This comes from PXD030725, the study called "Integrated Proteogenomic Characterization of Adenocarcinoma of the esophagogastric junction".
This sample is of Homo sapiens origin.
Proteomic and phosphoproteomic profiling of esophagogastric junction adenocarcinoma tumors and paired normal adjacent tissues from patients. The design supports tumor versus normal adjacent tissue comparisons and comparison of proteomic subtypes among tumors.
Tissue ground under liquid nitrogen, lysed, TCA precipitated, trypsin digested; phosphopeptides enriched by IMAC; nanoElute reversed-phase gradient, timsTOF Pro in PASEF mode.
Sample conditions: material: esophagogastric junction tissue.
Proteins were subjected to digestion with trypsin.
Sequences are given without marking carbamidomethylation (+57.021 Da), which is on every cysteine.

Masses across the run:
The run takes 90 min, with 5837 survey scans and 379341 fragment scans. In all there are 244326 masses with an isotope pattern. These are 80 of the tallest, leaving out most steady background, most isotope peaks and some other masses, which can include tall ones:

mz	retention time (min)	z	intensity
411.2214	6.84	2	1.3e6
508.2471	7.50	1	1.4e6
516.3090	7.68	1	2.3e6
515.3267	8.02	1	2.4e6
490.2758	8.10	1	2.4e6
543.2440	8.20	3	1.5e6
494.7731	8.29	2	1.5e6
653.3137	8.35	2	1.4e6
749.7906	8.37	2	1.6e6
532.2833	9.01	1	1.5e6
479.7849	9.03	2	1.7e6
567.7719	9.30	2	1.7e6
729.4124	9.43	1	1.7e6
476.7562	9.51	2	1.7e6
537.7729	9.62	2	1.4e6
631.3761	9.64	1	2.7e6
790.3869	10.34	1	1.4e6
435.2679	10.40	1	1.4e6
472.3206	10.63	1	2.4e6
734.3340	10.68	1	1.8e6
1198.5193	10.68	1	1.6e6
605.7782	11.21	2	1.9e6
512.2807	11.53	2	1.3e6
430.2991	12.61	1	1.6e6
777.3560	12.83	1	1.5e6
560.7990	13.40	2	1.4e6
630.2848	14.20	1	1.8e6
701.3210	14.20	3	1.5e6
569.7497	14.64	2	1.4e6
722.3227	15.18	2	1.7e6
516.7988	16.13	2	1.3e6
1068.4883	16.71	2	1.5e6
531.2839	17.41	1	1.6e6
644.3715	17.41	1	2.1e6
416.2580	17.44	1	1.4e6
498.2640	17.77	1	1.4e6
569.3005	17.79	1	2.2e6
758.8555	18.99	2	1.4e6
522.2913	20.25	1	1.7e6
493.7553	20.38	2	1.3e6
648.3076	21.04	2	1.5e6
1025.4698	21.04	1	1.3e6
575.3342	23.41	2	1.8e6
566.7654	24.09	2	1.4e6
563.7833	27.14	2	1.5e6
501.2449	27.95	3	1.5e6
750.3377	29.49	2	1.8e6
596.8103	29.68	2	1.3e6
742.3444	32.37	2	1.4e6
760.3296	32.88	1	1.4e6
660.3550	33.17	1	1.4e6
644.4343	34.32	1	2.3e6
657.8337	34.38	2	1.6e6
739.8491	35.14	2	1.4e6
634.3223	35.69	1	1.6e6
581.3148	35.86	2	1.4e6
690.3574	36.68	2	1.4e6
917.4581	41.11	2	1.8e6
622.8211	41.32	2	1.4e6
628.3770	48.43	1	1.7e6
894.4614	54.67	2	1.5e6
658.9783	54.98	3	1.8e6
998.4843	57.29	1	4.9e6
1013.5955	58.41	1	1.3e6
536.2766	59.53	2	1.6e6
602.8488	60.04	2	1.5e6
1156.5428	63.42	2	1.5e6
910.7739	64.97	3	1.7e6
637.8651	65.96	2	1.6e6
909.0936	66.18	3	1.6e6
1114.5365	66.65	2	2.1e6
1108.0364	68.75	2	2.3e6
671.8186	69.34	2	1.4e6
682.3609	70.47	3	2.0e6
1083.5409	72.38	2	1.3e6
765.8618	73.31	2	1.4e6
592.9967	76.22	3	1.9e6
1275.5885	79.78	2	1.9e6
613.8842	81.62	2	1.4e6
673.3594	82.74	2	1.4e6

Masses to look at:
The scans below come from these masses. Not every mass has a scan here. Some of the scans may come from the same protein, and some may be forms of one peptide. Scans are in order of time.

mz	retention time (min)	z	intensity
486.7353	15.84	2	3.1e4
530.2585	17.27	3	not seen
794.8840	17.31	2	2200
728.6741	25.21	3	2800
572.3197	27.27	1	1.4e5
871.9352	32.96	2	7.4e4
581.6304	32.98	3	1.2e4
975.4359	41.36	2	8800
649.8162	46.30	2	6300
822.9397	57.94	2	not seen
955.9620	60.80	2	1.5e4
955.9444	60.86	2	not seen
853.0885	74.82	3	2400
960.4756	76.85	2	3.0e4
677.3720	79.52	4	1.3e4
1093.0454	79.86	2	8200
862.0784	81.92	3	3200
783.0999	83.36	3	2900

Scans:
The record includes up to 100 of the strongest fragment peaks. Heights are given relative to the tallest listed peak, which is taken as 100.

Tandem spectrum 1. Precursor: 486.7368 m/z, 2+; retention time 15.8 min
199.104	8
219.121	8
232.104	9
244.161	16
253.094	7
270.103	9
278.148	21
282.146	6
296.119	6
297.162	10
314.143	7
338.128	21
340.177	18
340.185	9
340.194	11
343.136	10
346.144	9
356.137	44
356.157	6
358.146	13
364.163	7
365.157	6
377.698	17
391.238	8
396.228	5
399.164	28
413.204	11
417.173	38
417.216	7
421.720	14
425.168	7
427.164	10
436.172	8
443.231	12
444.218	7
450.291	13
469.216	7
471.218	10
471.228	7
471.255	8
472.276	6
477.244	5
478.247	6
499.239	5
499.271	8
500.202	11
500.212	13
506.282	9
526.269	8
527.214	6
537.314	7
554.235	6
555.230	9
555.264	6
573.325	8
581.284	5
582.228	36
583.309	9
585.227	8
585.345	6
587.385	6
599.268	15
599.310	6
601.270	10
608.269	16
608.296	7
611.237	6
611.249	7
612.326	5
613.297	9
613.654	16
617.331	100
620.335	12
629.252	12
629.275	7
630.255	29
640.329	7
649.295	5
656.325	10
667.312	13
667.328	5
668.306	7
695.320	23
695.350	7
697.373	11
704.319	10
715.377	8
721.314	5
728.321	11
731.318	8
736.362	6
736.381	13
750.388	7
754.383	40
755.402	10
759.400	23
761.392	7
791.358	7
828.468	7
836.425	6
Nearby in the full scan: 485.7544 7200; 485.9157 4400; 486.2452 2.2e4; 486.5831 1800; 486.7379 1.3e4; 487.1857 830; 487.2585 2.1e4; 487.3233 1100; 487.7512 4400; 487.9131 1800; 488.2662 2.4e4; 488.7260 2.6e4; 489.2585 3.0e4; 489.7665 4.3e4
Assignment: SMHPELMK, probability 95%
Marked peaks:
mz,ion
278.148,y2+
391.238,y3+
617.331,y5+
754.383,y6+
377.698,y6++
356.137,b3+
582.228,b5+
695.320,b6+
736.381,y6-H2O+
338.128,b3-H2O+
554.235,a5+
340.185,internal-PEL
364.163,internal-HPE
471.228,internal-PELM
477.244,internal-HPEL

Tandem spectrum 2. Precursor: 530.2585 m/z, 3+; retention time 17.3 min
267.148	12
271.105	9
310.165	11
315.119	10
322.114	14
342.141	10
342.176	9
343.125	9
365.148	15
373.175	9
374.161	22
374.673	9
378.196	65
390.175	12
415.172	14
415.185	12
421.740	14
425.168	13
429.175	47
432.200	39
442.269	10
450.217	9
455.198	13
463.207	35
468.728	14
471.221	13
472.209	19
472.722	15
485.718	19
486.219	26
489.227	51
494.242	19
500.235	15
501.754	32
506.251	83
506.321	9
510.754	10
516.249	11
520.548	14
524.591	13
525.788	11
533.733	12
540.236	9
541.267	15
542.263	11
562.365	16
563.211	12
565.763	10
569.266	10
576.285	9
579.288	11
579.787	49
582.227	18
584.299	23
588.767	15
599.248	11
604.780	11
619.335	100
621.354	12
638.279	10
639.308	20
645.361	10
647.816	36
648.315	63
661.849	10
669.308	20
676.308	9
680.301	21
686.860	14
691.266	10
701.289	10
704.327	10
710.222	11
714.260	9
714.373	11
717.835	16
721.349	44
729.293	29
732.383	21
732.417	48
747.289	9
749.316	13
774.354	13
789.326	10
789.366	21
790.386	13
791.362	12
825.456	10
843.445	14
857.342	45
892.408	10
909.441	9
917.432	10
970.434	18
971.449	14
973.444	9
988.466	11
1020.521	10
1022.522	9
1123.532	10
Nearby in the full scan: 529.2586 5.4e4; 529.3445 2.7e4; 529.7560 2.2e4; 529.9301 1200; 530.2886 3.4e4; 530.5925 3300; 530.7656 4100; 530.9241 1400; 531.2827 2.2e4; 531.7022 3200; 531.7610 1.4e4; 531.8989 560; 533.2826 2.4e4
Assignment: FFHHCQLIQSGSK, probability 99%
Marked peaks:
mz,ion
378.196,y4+
506.251,y5+
619.335,y6+
732.417,y7+
1020.521,y9+
510.754,y9++
579.288,y10++
647.816,y11++
721.349,y12++
432.200,b3+
569.266,b4+
729.293,b5+
365.148,b5++
857.342,b6+
429.175,b6++
970.434,b7+
485.718,b7++
542.263,b8++
489.227,y5-NH3+
843.445,y8-NH3+
421.740,y8-H2O++
501.754,y9-H2O++
639.308,y11-NH3++
669.308,b11-H2O++
267.148,a2+
541.267,a4+
701.289,a5+
524.591,p-NH3+++
563.211,internal-HHCQ

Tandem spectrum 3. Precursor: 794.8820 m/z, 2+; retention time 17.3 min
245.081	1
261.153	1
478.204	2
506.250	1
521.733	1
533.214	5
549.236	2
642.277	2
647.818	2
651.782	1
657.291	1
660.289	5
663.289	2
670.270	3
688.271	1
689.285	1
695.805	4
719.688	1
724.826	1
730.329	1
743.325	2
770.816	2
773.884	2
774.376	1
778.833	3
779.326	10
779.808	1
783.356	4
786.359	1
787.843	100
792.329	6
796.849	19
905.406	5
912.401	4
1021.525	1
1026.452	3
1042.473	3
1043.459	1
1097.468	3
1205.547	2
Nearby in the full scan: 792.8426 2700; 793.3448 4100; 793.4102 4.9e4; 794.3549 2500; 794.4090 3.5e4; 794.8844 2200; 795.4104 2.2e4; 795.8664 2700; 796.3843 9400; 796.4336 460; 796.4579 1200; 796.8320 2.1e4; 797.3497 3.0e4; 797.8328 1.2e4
Assignment: FFHHCQLIQSGSK, probability 60%
Marked peaks:
mz,ion
506.250,y5+
647.818,y11++
786.359,p-NH3++

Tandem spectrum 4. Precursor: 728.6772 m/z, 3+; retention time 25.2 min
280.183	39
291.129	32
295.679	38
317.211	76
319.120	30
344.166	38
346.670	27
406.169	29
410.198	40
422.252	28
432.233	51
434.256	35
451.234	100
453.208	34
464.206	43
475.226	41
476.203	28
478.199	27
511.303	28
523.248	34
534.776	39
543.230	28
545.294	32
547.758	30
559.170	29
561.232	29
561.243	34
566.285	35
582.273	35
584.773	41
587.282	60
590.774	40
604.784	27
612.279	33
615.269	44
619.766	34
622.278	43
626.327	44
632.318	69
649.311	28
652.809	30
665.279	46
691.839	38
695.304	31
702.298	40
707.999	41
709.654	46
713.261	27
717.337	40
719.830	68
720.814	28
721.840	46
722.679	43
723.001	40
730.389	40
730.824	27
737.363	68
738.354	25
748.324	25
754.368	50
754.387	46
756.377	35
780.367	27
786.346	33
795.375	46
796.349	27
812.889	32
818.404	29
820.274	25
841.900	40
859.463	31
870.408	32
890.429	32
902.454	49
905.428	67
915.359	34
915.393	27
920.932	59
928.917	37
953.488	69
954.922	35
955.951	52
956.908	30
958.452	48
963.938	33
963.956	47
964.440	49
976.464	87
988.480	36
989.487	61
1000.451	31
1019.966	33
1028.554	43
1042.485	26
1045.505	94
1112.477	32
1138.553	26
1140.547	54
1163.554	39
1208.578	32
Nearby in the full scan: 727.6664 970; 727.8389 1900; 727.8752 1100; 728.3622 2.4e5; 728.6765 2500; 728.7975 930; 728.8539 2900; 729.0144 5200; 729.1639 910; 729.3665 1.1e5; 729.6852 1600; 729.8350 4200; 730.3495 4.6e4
Assignment: GSLSTDKDTAYGSFQN[+0.9840]GHGIK, probability 95%
Marked peaks:
mz,ion
511.303,y5+
626.327,y6+
754.387,y7+
451.234,y8++
988.480,y9+
1045.505,y10+
523.248,y10++
1208.578,y11+
604.784,y11++
963.938,y18++
561.243,b6+
905.428,b9+
453.208,b9++
976.464,b10+
737.363,y7-NH3+
954.922,y18-H2O++
958.452,b10-H2O+
722.679,p-H2O+++
723.001,p-NH3+++
964.440,y18++ iso1

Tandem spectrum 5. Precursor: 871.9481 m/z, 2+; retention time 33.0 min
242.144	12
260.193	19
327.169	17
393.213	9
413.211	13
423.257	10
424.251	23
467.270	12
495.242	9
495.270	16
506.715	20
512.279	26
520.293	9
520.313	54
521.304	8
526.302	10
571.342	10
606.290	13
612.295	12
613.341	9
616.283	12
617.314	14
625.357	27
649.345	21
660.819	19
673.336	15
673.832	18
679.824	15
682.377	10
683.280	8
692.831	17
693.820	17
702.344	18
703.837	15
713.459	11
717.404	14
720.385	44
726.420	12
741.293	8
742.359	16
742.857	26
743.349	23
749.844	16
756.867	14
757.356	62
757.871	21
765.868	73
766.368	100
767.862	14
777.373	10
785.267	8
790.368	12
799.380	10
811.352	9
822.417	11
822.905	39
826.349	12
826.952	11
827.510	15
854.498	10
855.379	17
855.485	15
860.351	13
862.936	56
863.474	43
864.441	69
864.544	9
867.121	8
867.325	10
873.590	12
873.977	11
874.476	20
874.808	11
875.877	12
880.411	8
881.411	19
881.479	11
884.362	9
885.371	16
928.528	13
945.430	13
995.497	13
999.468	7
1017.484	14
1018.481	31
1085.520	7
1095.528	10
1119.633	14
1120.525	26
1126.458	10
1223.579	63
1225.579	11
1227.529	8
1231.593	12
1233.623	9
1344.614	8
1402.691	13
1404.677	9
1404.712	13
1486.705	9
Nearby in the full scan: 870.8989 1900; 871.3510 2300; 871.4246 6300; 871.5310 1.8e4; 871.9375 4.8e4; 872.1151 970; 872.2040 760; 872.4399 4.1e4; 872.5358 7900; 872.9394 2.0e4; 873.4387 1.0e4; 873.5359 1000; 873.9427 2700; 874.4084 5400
Assignment: VLQGNITHCAEPYIK, probability 99%
Marked peaks:
mz,ion
260.193,y2+
423.257,y3+
520.313,y4+
649.345,y5+
720.385,y6+
880.411,y7+
1017.484,y8+
1231.593,y10+
673.336,y11++
1402.691,y12+
765.868,y13++
822.417,y14++
512.279,b5+
625.357,b6+
726.420,b7+
863.474,b8+
1223.579,b11+
612.295,b11++
660.819,b12++
742.359,b13++
999.468,y8-H2O+
692.831,y12-H2O++
756.867,y13-H2O++
757.356,y13-NH3++
790.368,b14-NH3++
862.936,p-H2O++
413.211,internal-LQGN
673.832,y11++ iso1
742.857,b13++ iso1
766.368,y13++ iso1

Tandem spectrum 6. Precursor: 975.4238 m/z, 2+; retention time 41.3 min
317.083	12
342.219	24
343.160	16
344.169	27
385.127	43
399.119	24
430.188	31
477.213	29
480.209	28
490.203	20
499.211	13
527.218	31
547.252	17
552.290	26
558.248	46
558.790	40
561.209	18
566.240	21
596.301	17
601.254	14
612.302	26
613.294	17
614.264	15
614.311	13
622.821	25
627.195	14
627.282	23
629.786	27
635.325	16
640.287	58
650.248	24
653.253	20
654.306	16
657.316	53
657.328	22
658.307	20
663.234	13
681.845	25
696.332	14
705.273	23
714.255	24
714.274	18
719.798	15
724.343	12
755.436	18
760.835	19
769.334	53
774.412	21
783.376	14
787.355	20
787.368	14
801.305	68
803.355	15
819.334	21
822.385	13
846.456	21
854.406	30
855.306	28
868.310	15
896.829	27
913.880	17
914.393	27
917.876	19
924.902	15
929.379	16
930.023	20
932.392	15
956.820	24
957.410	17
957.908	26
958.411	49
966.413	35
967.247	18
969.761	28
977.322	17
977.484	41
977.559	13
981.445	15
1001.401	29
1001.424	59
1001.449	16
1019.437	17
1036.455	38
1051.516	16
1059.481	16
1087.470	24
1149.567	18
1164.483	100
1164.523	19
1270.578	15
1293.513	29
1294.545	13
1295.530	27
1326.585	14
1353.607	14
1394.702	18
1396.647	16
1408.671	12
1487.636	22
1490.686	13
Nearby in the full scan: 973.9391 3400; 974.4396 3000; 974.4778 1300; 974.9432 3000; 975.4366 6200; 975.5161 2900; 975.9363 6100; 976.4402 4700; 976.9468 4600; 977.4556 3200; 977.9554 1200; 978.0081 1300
Assignment: VQDSNLEYSLSDEYCK, probability 99%
Marked peaks:
mz,ion
714.274,y5+
801.305,y6+
914.393,y7+
1001.424,y8+
1164.483,y9+
1293.513,y10+
760.835,y12++
343.160,b3+
430.188,b4+
657.316,b6+
1036.455,b9+
527.218,b5-NH3+
640.287,b6-NH3+
769.334,b7-NH3+
932.392,b8-NH3+
1019.437,b9-NH3+
966.413,p-H2O++

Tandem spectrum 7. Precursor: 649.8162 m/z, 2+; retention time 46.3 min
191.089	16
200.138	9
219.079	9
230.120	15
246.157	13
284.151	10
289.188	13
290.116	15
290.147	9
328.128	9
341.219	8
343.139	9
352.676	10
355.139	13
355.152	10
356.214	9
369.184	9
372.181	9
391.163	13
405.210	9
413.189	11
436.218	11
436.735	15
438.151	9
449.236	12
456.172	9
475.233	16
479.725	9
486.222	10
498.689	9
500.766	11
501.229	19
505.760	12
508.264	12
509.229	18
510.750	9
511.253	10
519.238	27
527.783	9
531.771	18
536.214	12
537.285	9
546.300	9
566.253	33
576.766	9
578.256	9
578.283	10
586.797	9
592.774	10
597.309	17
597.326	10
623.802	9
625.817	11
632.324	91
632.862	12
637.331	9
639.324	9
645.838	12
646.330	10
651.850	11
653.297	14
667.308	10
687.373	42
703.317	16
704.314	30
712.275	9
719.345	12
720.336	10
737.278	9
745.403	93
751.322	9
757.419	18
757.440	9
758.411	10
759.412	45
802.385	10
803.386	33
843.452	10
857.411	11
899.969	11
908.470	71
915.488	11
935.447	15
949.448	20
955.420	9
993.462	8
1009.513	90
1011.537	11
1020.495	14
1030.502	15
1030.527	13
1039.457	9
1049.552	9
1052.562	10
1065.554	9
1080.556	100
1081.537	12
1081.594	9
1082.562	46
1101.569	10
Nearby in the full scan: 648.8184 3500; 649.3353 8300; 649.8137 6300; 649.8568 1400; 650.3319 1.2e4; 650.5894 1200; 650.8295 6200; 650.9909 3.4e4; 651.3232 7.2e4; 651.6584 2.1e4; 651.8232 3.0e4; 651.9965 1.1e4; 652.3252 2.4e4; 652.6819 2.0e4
Assignment: SMATYLLEENK, probability 99%
Marked peaks:
mz,ion
519.238,y4+
632.324,y5+
745.403,y6+
908.470,y7+
1009.513,y8+
1080.556,y9+
219.079,b2+
290.116,b3+
391.163,b4+
667.308,b6+
372.181,y3-H2O+
501.229,y4-H2O+
531.771,y9-H2O++
536.214,b5-H2O+
356.214,internal-LLE
449.236,internal-ATYL
Probable second peptide in the scan: DYAFVHFEDR (2+), giving y2+ 290.147, y4+ 566.253, y5+ 703.317, y6+ 802.385, y7+ 949.448

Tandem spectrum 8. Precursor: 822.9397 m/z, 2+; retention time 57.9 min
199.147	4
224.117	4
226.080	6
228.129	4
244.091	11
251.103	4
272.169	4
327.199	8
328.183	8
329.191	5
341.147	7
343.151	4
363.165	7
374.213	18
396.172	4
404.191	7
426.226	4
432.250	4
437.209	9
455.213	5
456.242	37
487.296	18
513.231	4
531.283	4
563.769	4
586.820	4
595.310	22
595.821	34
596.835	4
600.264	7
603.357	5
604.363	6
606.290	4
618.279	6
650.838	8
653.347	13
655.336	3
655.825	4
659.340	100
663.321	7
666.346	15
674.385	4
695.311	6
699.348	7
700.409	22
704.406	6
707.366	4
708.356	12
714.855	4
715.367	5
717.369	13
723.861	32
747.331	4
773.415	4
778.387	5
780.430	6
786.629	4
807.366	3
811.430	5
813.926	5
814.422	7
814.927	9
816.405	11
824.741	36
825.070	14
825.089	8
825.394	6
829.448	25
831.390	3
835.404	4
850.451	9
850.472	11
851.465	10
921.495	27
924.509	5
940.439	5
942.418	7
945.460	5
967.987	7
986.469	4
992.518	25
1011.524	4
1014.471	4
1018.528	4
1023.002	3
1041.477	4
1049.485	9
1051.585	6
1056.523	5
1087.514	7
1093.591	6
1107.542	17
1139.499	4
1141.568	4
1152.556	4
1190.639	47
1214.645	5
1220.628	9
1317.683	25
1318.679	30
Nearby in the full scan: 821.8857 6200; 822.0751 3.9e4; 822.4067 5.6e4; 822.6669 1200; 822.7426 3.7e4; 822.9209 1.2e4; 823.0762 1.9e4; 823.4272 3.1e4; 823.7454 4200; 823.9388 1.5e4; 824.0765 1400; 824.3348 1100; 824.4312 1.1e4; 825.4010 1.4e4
Assignment: VVEPLDYENVIAQR, probability 99%
Marked peaks:
mz,ion
374.213,y3+
487.296,y4+
700.409,y6+
829.448,y7+
992.518,y8+
1107.542,y9+
1220.628,y10+
1317.683,y11+
659.340,y11++
723.861,y12++
199.147,b2+
328.183,b3+
653.347,b6+
816.405,b7+
945.460,b8+
811.430,y7-H2O+
650.838,y11-NH3++
714.855,y12-H2O++
1041.477,b9-H2O+
813.926,p-H2O++
814.422,p-NH3++
455.213,internal-EPLD
618.279,internal-PLDYE
814.927,p-NH3++ iso1
1318.679,y11+ iso1
Probable second peptide in the scan: VINEPTAAALAYGLDK (2+), giving b3+ 327.199, b4+ 456.242, y5+ 595.310, y6+ 666.346, y9+ 921.495, y11+ 1093.591, y12+ 1190.639, b12+ 1214.645

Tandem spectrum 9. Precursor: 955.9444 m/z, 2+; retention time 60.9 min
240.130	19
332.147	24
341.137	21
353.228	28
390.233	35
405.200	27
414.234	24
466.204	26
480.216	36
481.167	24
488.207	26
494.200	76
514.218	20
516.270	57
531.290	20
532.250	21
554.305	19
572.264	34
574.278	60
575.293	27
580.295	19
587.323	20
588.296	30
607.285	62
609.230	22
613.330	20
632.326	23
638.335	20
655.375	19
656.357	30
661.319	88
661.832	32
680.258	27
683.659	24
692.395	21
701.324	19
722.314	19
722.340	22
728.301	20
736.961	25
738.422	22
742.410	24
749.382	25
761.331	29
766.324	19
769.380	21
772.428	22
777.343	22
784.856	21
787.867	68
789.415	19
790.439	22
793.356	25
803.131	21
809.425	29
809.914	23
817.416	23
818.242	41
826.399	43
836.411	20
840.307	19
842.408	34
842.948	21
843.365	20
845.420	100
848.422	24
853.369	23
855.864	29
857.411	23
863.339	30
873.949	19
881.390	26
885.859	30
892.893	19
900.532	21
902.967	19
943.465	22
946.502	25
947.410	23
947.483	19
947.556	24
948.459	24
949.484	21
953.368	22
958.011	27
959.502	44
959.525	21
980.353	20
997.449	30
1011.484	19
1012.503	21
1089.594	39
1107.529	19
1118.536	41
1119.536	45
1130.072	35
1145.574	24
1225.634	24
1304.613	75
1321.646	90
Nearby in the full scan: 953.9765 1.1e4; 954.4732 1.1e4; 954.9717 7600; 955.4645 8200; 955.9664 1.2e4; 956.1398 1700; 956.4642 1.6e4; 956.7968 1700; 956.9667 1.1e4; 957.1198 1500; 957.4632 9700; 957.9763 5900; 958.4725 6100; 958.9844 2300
Assignment: GCIYLDACIDVVQCPK, probability 90%
Marked peaks:
mz,ion
532.250,y4+
845.420,y7+
1118.536,y9+
1304.613,y11+
494.200,b4+
607.285,b5+
722.314,b6+
793.356,b7+
953.368,b8+
1119.536,y9+ iso1

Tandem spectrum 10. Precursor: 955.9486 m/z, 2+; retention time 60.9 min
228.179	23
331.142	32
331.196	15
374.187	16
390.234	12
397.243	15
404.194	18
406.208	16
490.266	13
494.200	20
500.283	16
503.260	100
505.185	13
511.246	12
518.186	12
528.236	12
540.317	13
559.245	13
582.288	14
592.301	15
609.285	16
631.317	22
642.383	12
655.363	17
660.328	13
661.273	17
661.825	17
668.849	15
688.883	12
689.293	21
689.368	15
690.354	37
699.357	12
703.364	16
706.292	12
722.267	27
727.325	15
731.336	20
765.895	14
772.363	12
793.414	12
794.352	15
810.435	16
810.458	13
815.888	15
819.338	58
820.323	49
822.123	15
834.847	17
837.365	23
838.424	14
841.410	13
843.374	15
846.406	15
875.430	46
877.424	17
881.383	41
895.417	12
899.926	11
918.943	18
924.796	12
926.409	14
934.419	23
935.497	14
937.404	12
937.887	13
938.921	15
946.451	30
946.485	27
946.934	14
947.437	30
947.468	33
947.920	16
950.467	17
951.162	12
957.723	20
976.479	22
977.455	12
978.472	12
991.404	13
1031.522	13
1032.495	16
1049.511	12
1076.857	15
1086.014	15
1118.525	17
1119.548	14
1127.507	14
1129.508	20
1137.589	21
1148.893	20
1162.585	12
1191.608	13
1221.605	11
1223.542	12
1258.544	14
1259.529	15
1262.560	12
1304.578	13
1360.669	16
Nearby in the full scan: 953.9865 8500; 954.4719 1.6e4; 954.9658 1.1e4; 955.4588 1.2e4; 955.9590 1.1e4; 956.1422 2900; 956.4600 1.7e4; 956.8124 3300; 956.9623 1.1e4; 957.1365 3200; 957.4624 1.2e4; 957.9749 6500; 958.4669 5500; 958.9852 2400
Assignment: GCIYLDACIDVVQCPK, probability 85%
Marked peaks:
mz,ion
404.194,y3+
631.317,y5+
1118.525,y9+
1304.578,y11+
331.142,b3+
494.200,b4+
838.424,y14-H2O++
1262.560,b11-H2O+
946.934,p-H2O++
947.437,p-NH3++

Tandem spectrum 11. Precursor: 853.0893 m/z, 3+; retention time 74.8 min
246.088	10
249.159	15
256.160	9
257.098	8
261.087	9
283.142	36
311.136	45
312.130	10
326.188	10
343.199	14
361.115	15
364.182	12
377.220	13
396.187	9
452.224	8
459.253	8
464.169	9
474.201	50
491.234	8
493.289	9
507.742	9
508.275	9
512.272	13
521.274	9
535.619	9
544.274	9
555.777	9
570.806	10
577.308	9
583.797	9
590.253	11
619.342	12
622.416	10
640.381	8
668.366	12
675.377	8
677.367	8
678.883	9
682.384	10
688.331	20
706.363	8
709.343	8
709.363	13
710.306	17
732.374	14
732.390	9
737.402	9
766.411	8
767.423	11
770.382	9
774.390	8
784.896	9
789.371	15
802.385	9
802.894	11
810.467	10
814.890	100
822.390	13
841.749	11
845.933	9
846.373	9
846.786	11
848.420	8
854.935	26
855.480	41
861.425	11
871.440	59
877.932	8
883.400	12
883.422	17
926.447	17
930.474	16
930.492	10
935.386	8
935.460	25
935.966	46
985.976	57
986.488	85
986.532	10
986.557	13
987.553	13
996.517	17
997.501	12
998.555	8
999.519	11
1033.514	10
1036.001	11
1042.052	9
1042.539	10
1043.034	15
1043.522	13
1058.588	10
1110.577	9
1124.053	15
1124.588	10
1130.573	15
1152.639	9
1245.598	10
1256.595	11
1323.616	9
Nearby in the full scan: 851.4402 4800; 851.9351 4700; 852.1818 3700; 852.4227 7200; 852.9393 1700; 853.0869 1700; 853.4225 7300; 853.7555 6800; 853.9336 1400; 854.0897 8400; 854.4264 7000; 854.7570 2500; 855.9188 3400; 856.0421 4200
Assignment: YFYLTQLPDGSYILNSYKDEK, probability 90%
Marked peaks:
mz,ion
883.422,y7+
996.517,y8+
814.890,y14++
871.440,y15++
935.460,y16++
985.976,y17++
1042.539,y18++
1124.053,y19++
311.136,b2+
474.201,b3+
688.331,b5+
926.447,y16-H2O++
1033.514,y18-H2O++
283.142,a2+
343.199,internal-LTQ
364.182,internal-SYI
935.966,y16++ iso1
1043.034,y18++ iso1

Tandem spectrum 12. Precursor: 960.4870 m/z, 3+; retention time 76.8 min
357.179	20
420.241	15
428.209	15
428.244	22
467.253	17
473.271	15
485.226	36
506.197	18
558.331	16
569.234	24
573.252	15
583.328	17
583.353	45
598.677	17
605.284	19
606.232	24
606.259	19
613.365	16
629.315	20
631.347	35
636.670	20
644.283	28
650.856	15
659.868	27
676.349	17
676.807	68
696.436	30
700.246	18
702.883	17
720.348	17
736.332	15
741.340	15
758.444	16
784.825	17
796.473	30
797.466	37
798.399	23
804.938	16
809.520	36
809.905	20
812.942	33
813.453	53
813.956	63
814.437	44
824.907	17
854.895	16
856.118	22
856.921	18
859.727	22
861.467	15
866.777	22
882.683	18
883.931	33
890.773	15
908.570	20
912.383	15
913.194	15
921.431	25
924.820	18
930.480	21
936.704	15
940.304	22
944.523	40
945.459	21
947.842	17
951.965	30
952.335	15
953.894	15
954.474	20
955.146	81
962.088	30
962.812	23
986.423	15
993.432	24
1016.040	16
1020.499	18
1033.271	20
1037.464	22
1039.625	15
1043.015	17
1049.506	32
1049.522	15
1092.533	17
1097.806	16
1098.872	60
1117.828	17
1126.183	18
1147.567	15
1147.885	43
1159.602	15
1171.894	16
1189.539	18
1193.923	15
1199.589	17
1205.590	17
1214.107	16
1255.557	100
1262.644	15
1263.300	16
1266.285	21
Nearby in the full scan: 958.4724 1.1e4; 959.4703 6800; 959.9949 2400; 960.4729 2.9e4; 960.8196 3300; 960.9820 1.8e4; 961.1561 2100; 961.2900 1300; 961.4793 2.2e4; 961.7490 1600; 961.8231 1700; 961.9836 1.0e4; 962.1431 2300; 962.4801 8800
Assignment: VLTNMTHEDDVPINCTMVLLHIVSK, probability 90%
Marked peaks:
mz,ion
583.353,y5+
696.436,y6+
809.520,y7+
1039.625,y9+
650.856,y11++
812.942,y14++
428.244,b4+
1255.557,b11+
676.807,b12++
986.423,b17++
954.474,p-H2O+++

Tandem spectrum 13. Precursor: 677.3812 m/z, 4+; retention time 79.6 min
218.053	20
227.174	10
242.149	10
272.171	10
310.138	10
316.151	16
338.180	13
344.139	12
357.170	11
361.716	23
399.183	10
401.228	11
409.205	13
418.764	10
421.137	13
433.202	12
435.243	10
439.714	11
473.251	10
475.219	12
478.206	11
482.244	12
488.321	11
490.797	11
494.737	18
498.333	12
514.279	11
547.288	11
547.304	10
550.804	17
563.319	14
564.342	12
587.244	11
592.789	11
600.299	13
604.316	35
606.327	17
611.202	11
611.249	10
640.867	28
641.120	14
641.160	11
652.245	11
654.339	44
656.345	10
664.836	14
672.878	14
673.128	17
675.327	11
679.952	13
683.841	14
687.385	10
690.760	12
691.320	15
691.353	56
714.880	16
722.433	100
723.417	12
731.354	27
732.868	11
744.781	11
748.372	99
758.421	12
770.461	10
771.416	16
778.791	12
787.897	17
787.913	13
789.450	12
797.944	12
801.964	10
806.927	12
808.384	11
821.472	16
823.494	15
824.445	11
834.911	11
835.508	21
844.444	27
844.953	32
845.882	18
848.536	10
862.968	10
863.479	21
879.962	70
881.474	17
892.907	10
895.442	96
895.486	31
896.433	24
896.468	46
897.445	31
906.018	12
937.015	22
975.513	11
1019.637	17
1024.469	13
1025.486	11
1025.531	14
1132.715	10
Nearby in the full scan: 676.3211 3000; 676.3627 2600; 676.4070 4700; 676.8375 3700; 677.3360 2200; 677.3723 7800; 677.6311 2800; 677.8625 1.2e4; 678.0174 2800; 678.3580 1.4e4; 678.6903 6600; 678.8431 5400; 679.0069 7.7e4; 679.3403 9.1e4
Assignment: FPETYHHVLHSLLLAIIPHVTIR, probability 99%
Marked peaks:
mz,ion
488.321,y4+
722.433,y6+
361.716,y6++
835.508,y7+
1019.637,y9+
1132.715,y10+
679.952,y12++
848.536,y15++
744.781,y19+++
821.472,y21+++
475.219,b4+
731.354,b12++
787.913,b13++
844.444,b14++
879.962,b15++
672.878,p-H2O++++
673.128,p-NH3++++
338.180,internal-LHS
844.953,b14++ iso1
Probable second peptide in the scan: QIPLQSLDLEFGSGFQPR (3+), giving b2+ 242.149, y2+ 272.171, y5+ 604.316, y6+ 691.353, y7+ 748.372, y8+ 895.442, b8+ 895.486

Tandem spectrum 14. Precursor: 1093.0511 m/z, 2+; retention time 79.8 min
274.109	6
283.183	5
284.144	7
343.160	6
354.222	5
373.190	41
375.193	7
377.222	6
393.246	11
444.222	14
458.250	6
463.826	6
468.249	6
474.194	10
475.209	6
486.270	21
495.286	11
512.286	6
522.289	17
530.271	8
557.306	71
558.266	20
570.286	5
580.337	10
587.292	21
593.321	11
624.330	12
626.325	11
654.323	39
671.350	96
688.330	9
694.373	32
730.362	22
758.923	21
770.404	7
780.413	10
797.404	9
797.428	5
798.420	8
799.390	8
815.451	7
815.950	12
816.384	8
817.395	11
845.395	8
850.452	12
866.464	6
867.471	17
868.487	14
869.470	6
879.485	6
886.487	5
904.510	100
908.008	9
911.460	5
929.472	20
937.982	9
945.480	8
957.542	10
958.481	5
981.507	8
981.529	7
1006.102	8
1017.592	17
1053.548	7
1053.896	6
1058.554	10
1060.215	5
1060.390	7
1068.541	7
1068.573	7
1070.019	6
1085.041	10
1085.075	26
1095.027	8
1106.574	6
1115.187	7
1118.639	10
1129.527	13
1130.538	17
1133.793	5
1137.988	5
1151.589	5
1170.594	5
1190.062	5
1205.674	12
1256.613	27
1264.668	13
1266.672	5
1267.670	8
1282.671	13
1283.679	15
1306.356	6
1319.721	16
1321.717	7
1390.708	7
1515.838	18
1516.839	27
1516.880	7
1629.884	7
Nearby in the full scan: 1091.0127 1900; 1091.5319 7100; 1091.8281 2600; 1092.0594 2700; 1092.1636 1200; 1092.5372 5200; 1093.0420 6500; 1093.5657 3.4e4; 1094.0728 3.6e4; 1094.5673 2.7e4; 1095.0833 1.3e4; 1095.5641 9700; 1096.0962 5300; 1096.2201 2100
Compared with scan 11, this peptide measures about 372.16 Da lighter. The peaks in common include that scan's b3+ and b5+. Shifted by that mass, divided by the ion's charge: that scan's y19++ to 937.982 (y16++ here).
Assignment: YFYLTQLPDGSYILNSYK, probability 90%
Marked peaks:
mz,ion
624.330,y5+
1256.613,y11+
937.982,y16++
474.194,b3+
587.292,b4+
688.330,b5+
816.384,b6+
929.472,b7+
911.460,b7-H2O+
Probable second peptide in the scan: NLDVGANIFIGNLDPEIDEK (2+), giving b3+ 343.160, b6+ 570.286, y6+ 730.362, y10+ 1129.527

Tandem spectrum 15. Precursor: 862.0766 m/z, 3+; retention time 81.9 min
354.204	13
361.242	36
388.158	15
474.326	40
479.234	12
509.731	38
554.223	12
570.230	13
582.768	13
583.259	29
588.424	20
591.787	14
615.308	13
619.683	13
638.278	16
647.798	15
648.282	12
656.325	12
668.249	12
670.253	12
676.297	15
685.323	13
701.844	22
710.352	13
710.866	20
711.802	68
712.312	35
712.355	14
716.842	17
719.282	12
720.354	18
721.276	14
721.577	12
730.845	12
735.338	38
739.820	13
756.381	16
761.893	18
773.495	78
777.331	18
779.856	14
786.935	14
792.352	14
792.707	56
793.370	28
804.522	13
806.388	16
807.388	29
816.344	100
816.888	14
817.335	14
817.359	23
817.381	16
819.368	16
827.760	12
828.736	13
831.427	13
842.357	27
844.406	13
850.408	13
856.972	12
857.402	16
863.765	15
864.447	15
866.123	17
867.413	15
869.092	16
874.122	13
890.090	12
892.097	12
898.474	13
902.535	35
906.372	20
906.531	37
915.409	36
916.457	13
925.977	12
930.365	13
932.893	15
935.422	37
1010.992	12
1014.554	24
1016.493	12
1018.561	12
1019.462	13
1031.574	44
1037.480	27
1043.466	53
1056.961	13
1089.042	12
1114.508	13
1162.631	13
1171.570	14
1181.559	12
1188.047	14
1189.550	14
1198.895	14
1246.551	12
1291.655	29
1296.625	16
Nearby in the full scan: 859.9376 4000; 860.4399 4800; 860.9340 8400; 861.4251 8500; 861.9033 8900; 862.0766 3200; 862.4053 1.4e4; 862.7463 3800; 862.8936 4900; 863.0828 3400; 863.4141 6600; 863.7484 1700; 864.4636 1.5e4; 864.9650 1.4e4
Assignment: YSHYLAAETEQEMEEWLITLK, probability 99%
Marked peaks:
mz,ion
361.242,y3+
474.326,y4+
773.495,y6+
902.535,y7+
1031.574,y8+
1162.631,y9+
1291.655,y10+
710.352,y11++
388.158,b3+
735.338,b6+
806.388,b7+
935.422,b8+
583.259,b10++
711.802,b12++
777.331,b13++
906.372,b15++
1014.554,y8-NH3+
701.844,y11-NH3++
816.888,y13-NH3++
916.457,y15-H2O++
509.731,b9-H2O++
638.278,b11-H2O++

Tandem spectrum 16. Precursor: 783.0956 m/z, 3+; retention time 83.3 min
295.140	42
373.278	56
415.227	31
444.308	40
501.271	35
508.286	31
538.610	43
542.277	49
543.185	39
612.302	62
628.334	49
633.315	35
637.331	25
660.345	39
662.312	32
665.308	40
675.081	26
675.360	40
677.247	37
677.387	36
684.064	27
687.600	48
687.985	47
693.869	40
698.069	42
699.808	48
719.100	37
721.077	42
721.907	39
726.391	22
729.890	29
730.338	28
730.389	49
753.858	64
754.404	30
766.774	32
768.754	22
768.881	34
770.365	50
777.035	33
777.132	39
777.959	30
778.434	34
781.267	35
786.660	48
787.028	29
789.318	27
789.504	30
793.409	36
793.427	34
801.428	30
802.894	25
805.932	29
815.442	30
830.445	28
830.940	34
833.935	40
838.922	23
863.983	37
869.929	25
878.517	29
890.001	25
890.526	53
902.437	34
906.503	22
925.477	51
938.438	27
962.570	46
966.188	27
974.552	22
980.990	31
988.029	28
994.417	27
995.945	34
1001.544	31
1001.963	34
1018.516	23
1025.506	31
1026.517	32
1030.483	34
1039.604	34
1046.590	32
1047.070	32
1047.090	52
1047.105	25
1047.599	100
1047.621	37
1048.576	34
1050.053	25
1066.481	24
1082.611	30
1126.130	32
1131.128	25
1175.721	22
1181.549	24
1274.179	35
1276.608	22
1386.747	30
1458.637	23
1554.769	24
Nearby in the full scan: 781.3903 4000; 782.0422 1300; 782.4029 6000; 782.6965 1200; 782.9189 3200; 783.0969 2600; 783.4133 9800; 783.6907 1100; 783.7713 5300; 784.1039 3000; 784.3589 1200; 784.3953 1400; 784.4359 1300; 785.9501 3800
Assignment: PSAPQAQLIHETLATTMIAILK, probability 35%
Marked peaks:
mz,ion
373.278,y3+
789.504,y7+
890.526,y8+
1175.721,y11+
777.959,y14++
1046.590,y19++
698.069,y19+++
793.427,b8+
906.503,b9+
637.331,b12++
1386.747,b13+
693.869,b13++
830.445,b16++
988.029,b19++
890.001,y16-NH3++
1026.517,b10-NH3+
628.334,b12-H2O++
878.517,a9+
830.940,b16++ iso1
1047.090,y19++ iso1
1047.599,y19++ iso2

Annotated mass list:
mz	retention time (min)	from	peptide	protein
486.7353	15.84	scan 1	SMHPELMK	DOCK11
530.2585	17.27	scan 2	FFHHCQLIQSGSK	DOCK11
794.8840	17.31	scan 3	FFHHCQLIQSGSK (uncertain)	DOCK11, if the peptide is right
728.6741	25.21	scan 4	GSLSTDKDTAYGSFQN[+0.9840]GHGIK	DOCK11
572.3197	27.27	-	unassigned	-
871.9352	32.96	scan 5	VLQGNITHCAEPYIK	DOCK11
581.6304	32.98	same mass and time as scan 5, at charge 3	VLQGNITHCAEPYIK	DOCK11
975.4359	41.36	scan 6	VQDSNLEYSLSDEYCK	DOCK11
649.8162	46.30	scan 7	SMATYLLEENK	DOCK11
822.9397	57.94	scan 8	VVEPLDYENVIAQR	DOCK11
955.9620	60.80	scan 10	GCIYLDACIDVVQCPK	DOCK11
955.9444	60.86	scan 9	GCIYLDACIDVVQCPK	DOCK11
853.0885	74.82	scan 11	YFYLTQLPDGSYILNSYKDEK	DOCK11
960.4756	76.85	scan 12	VLTNMTHEDDVPINCTMVLLHIVSK	DOCK11
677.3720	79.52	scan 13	FPETYHHVLHSLLLAIIPHVTIR	DOCK11
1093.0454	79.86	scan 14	YFYLTQLPDGSYILNSYK	DOCK11
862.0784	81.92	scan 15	YSHYLAAETEQEMEEWLITLK	DOCK11
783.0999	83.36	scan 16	PSAPQAQLIHETLATTMIAILK (only a guess)	DOCK11, if the peptide is right

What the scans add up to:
- Scans 1, 2, 4, 5, 6, 7, 8, 9, 10, 11, 12, 13, 14 and 15: 13 peptides of Dedicator of cytokinesis protein 11 (DOCK11, Q5JSL3). These scans cover residues 39-52, 192-212, 219-234, 248-268, 310-317, 484-498, 831-843, 878-902, 971-981, 990-1012, 1096-1111 and 1213-1233 of its 2073 residues. Scans 3 and 16 may belong here too.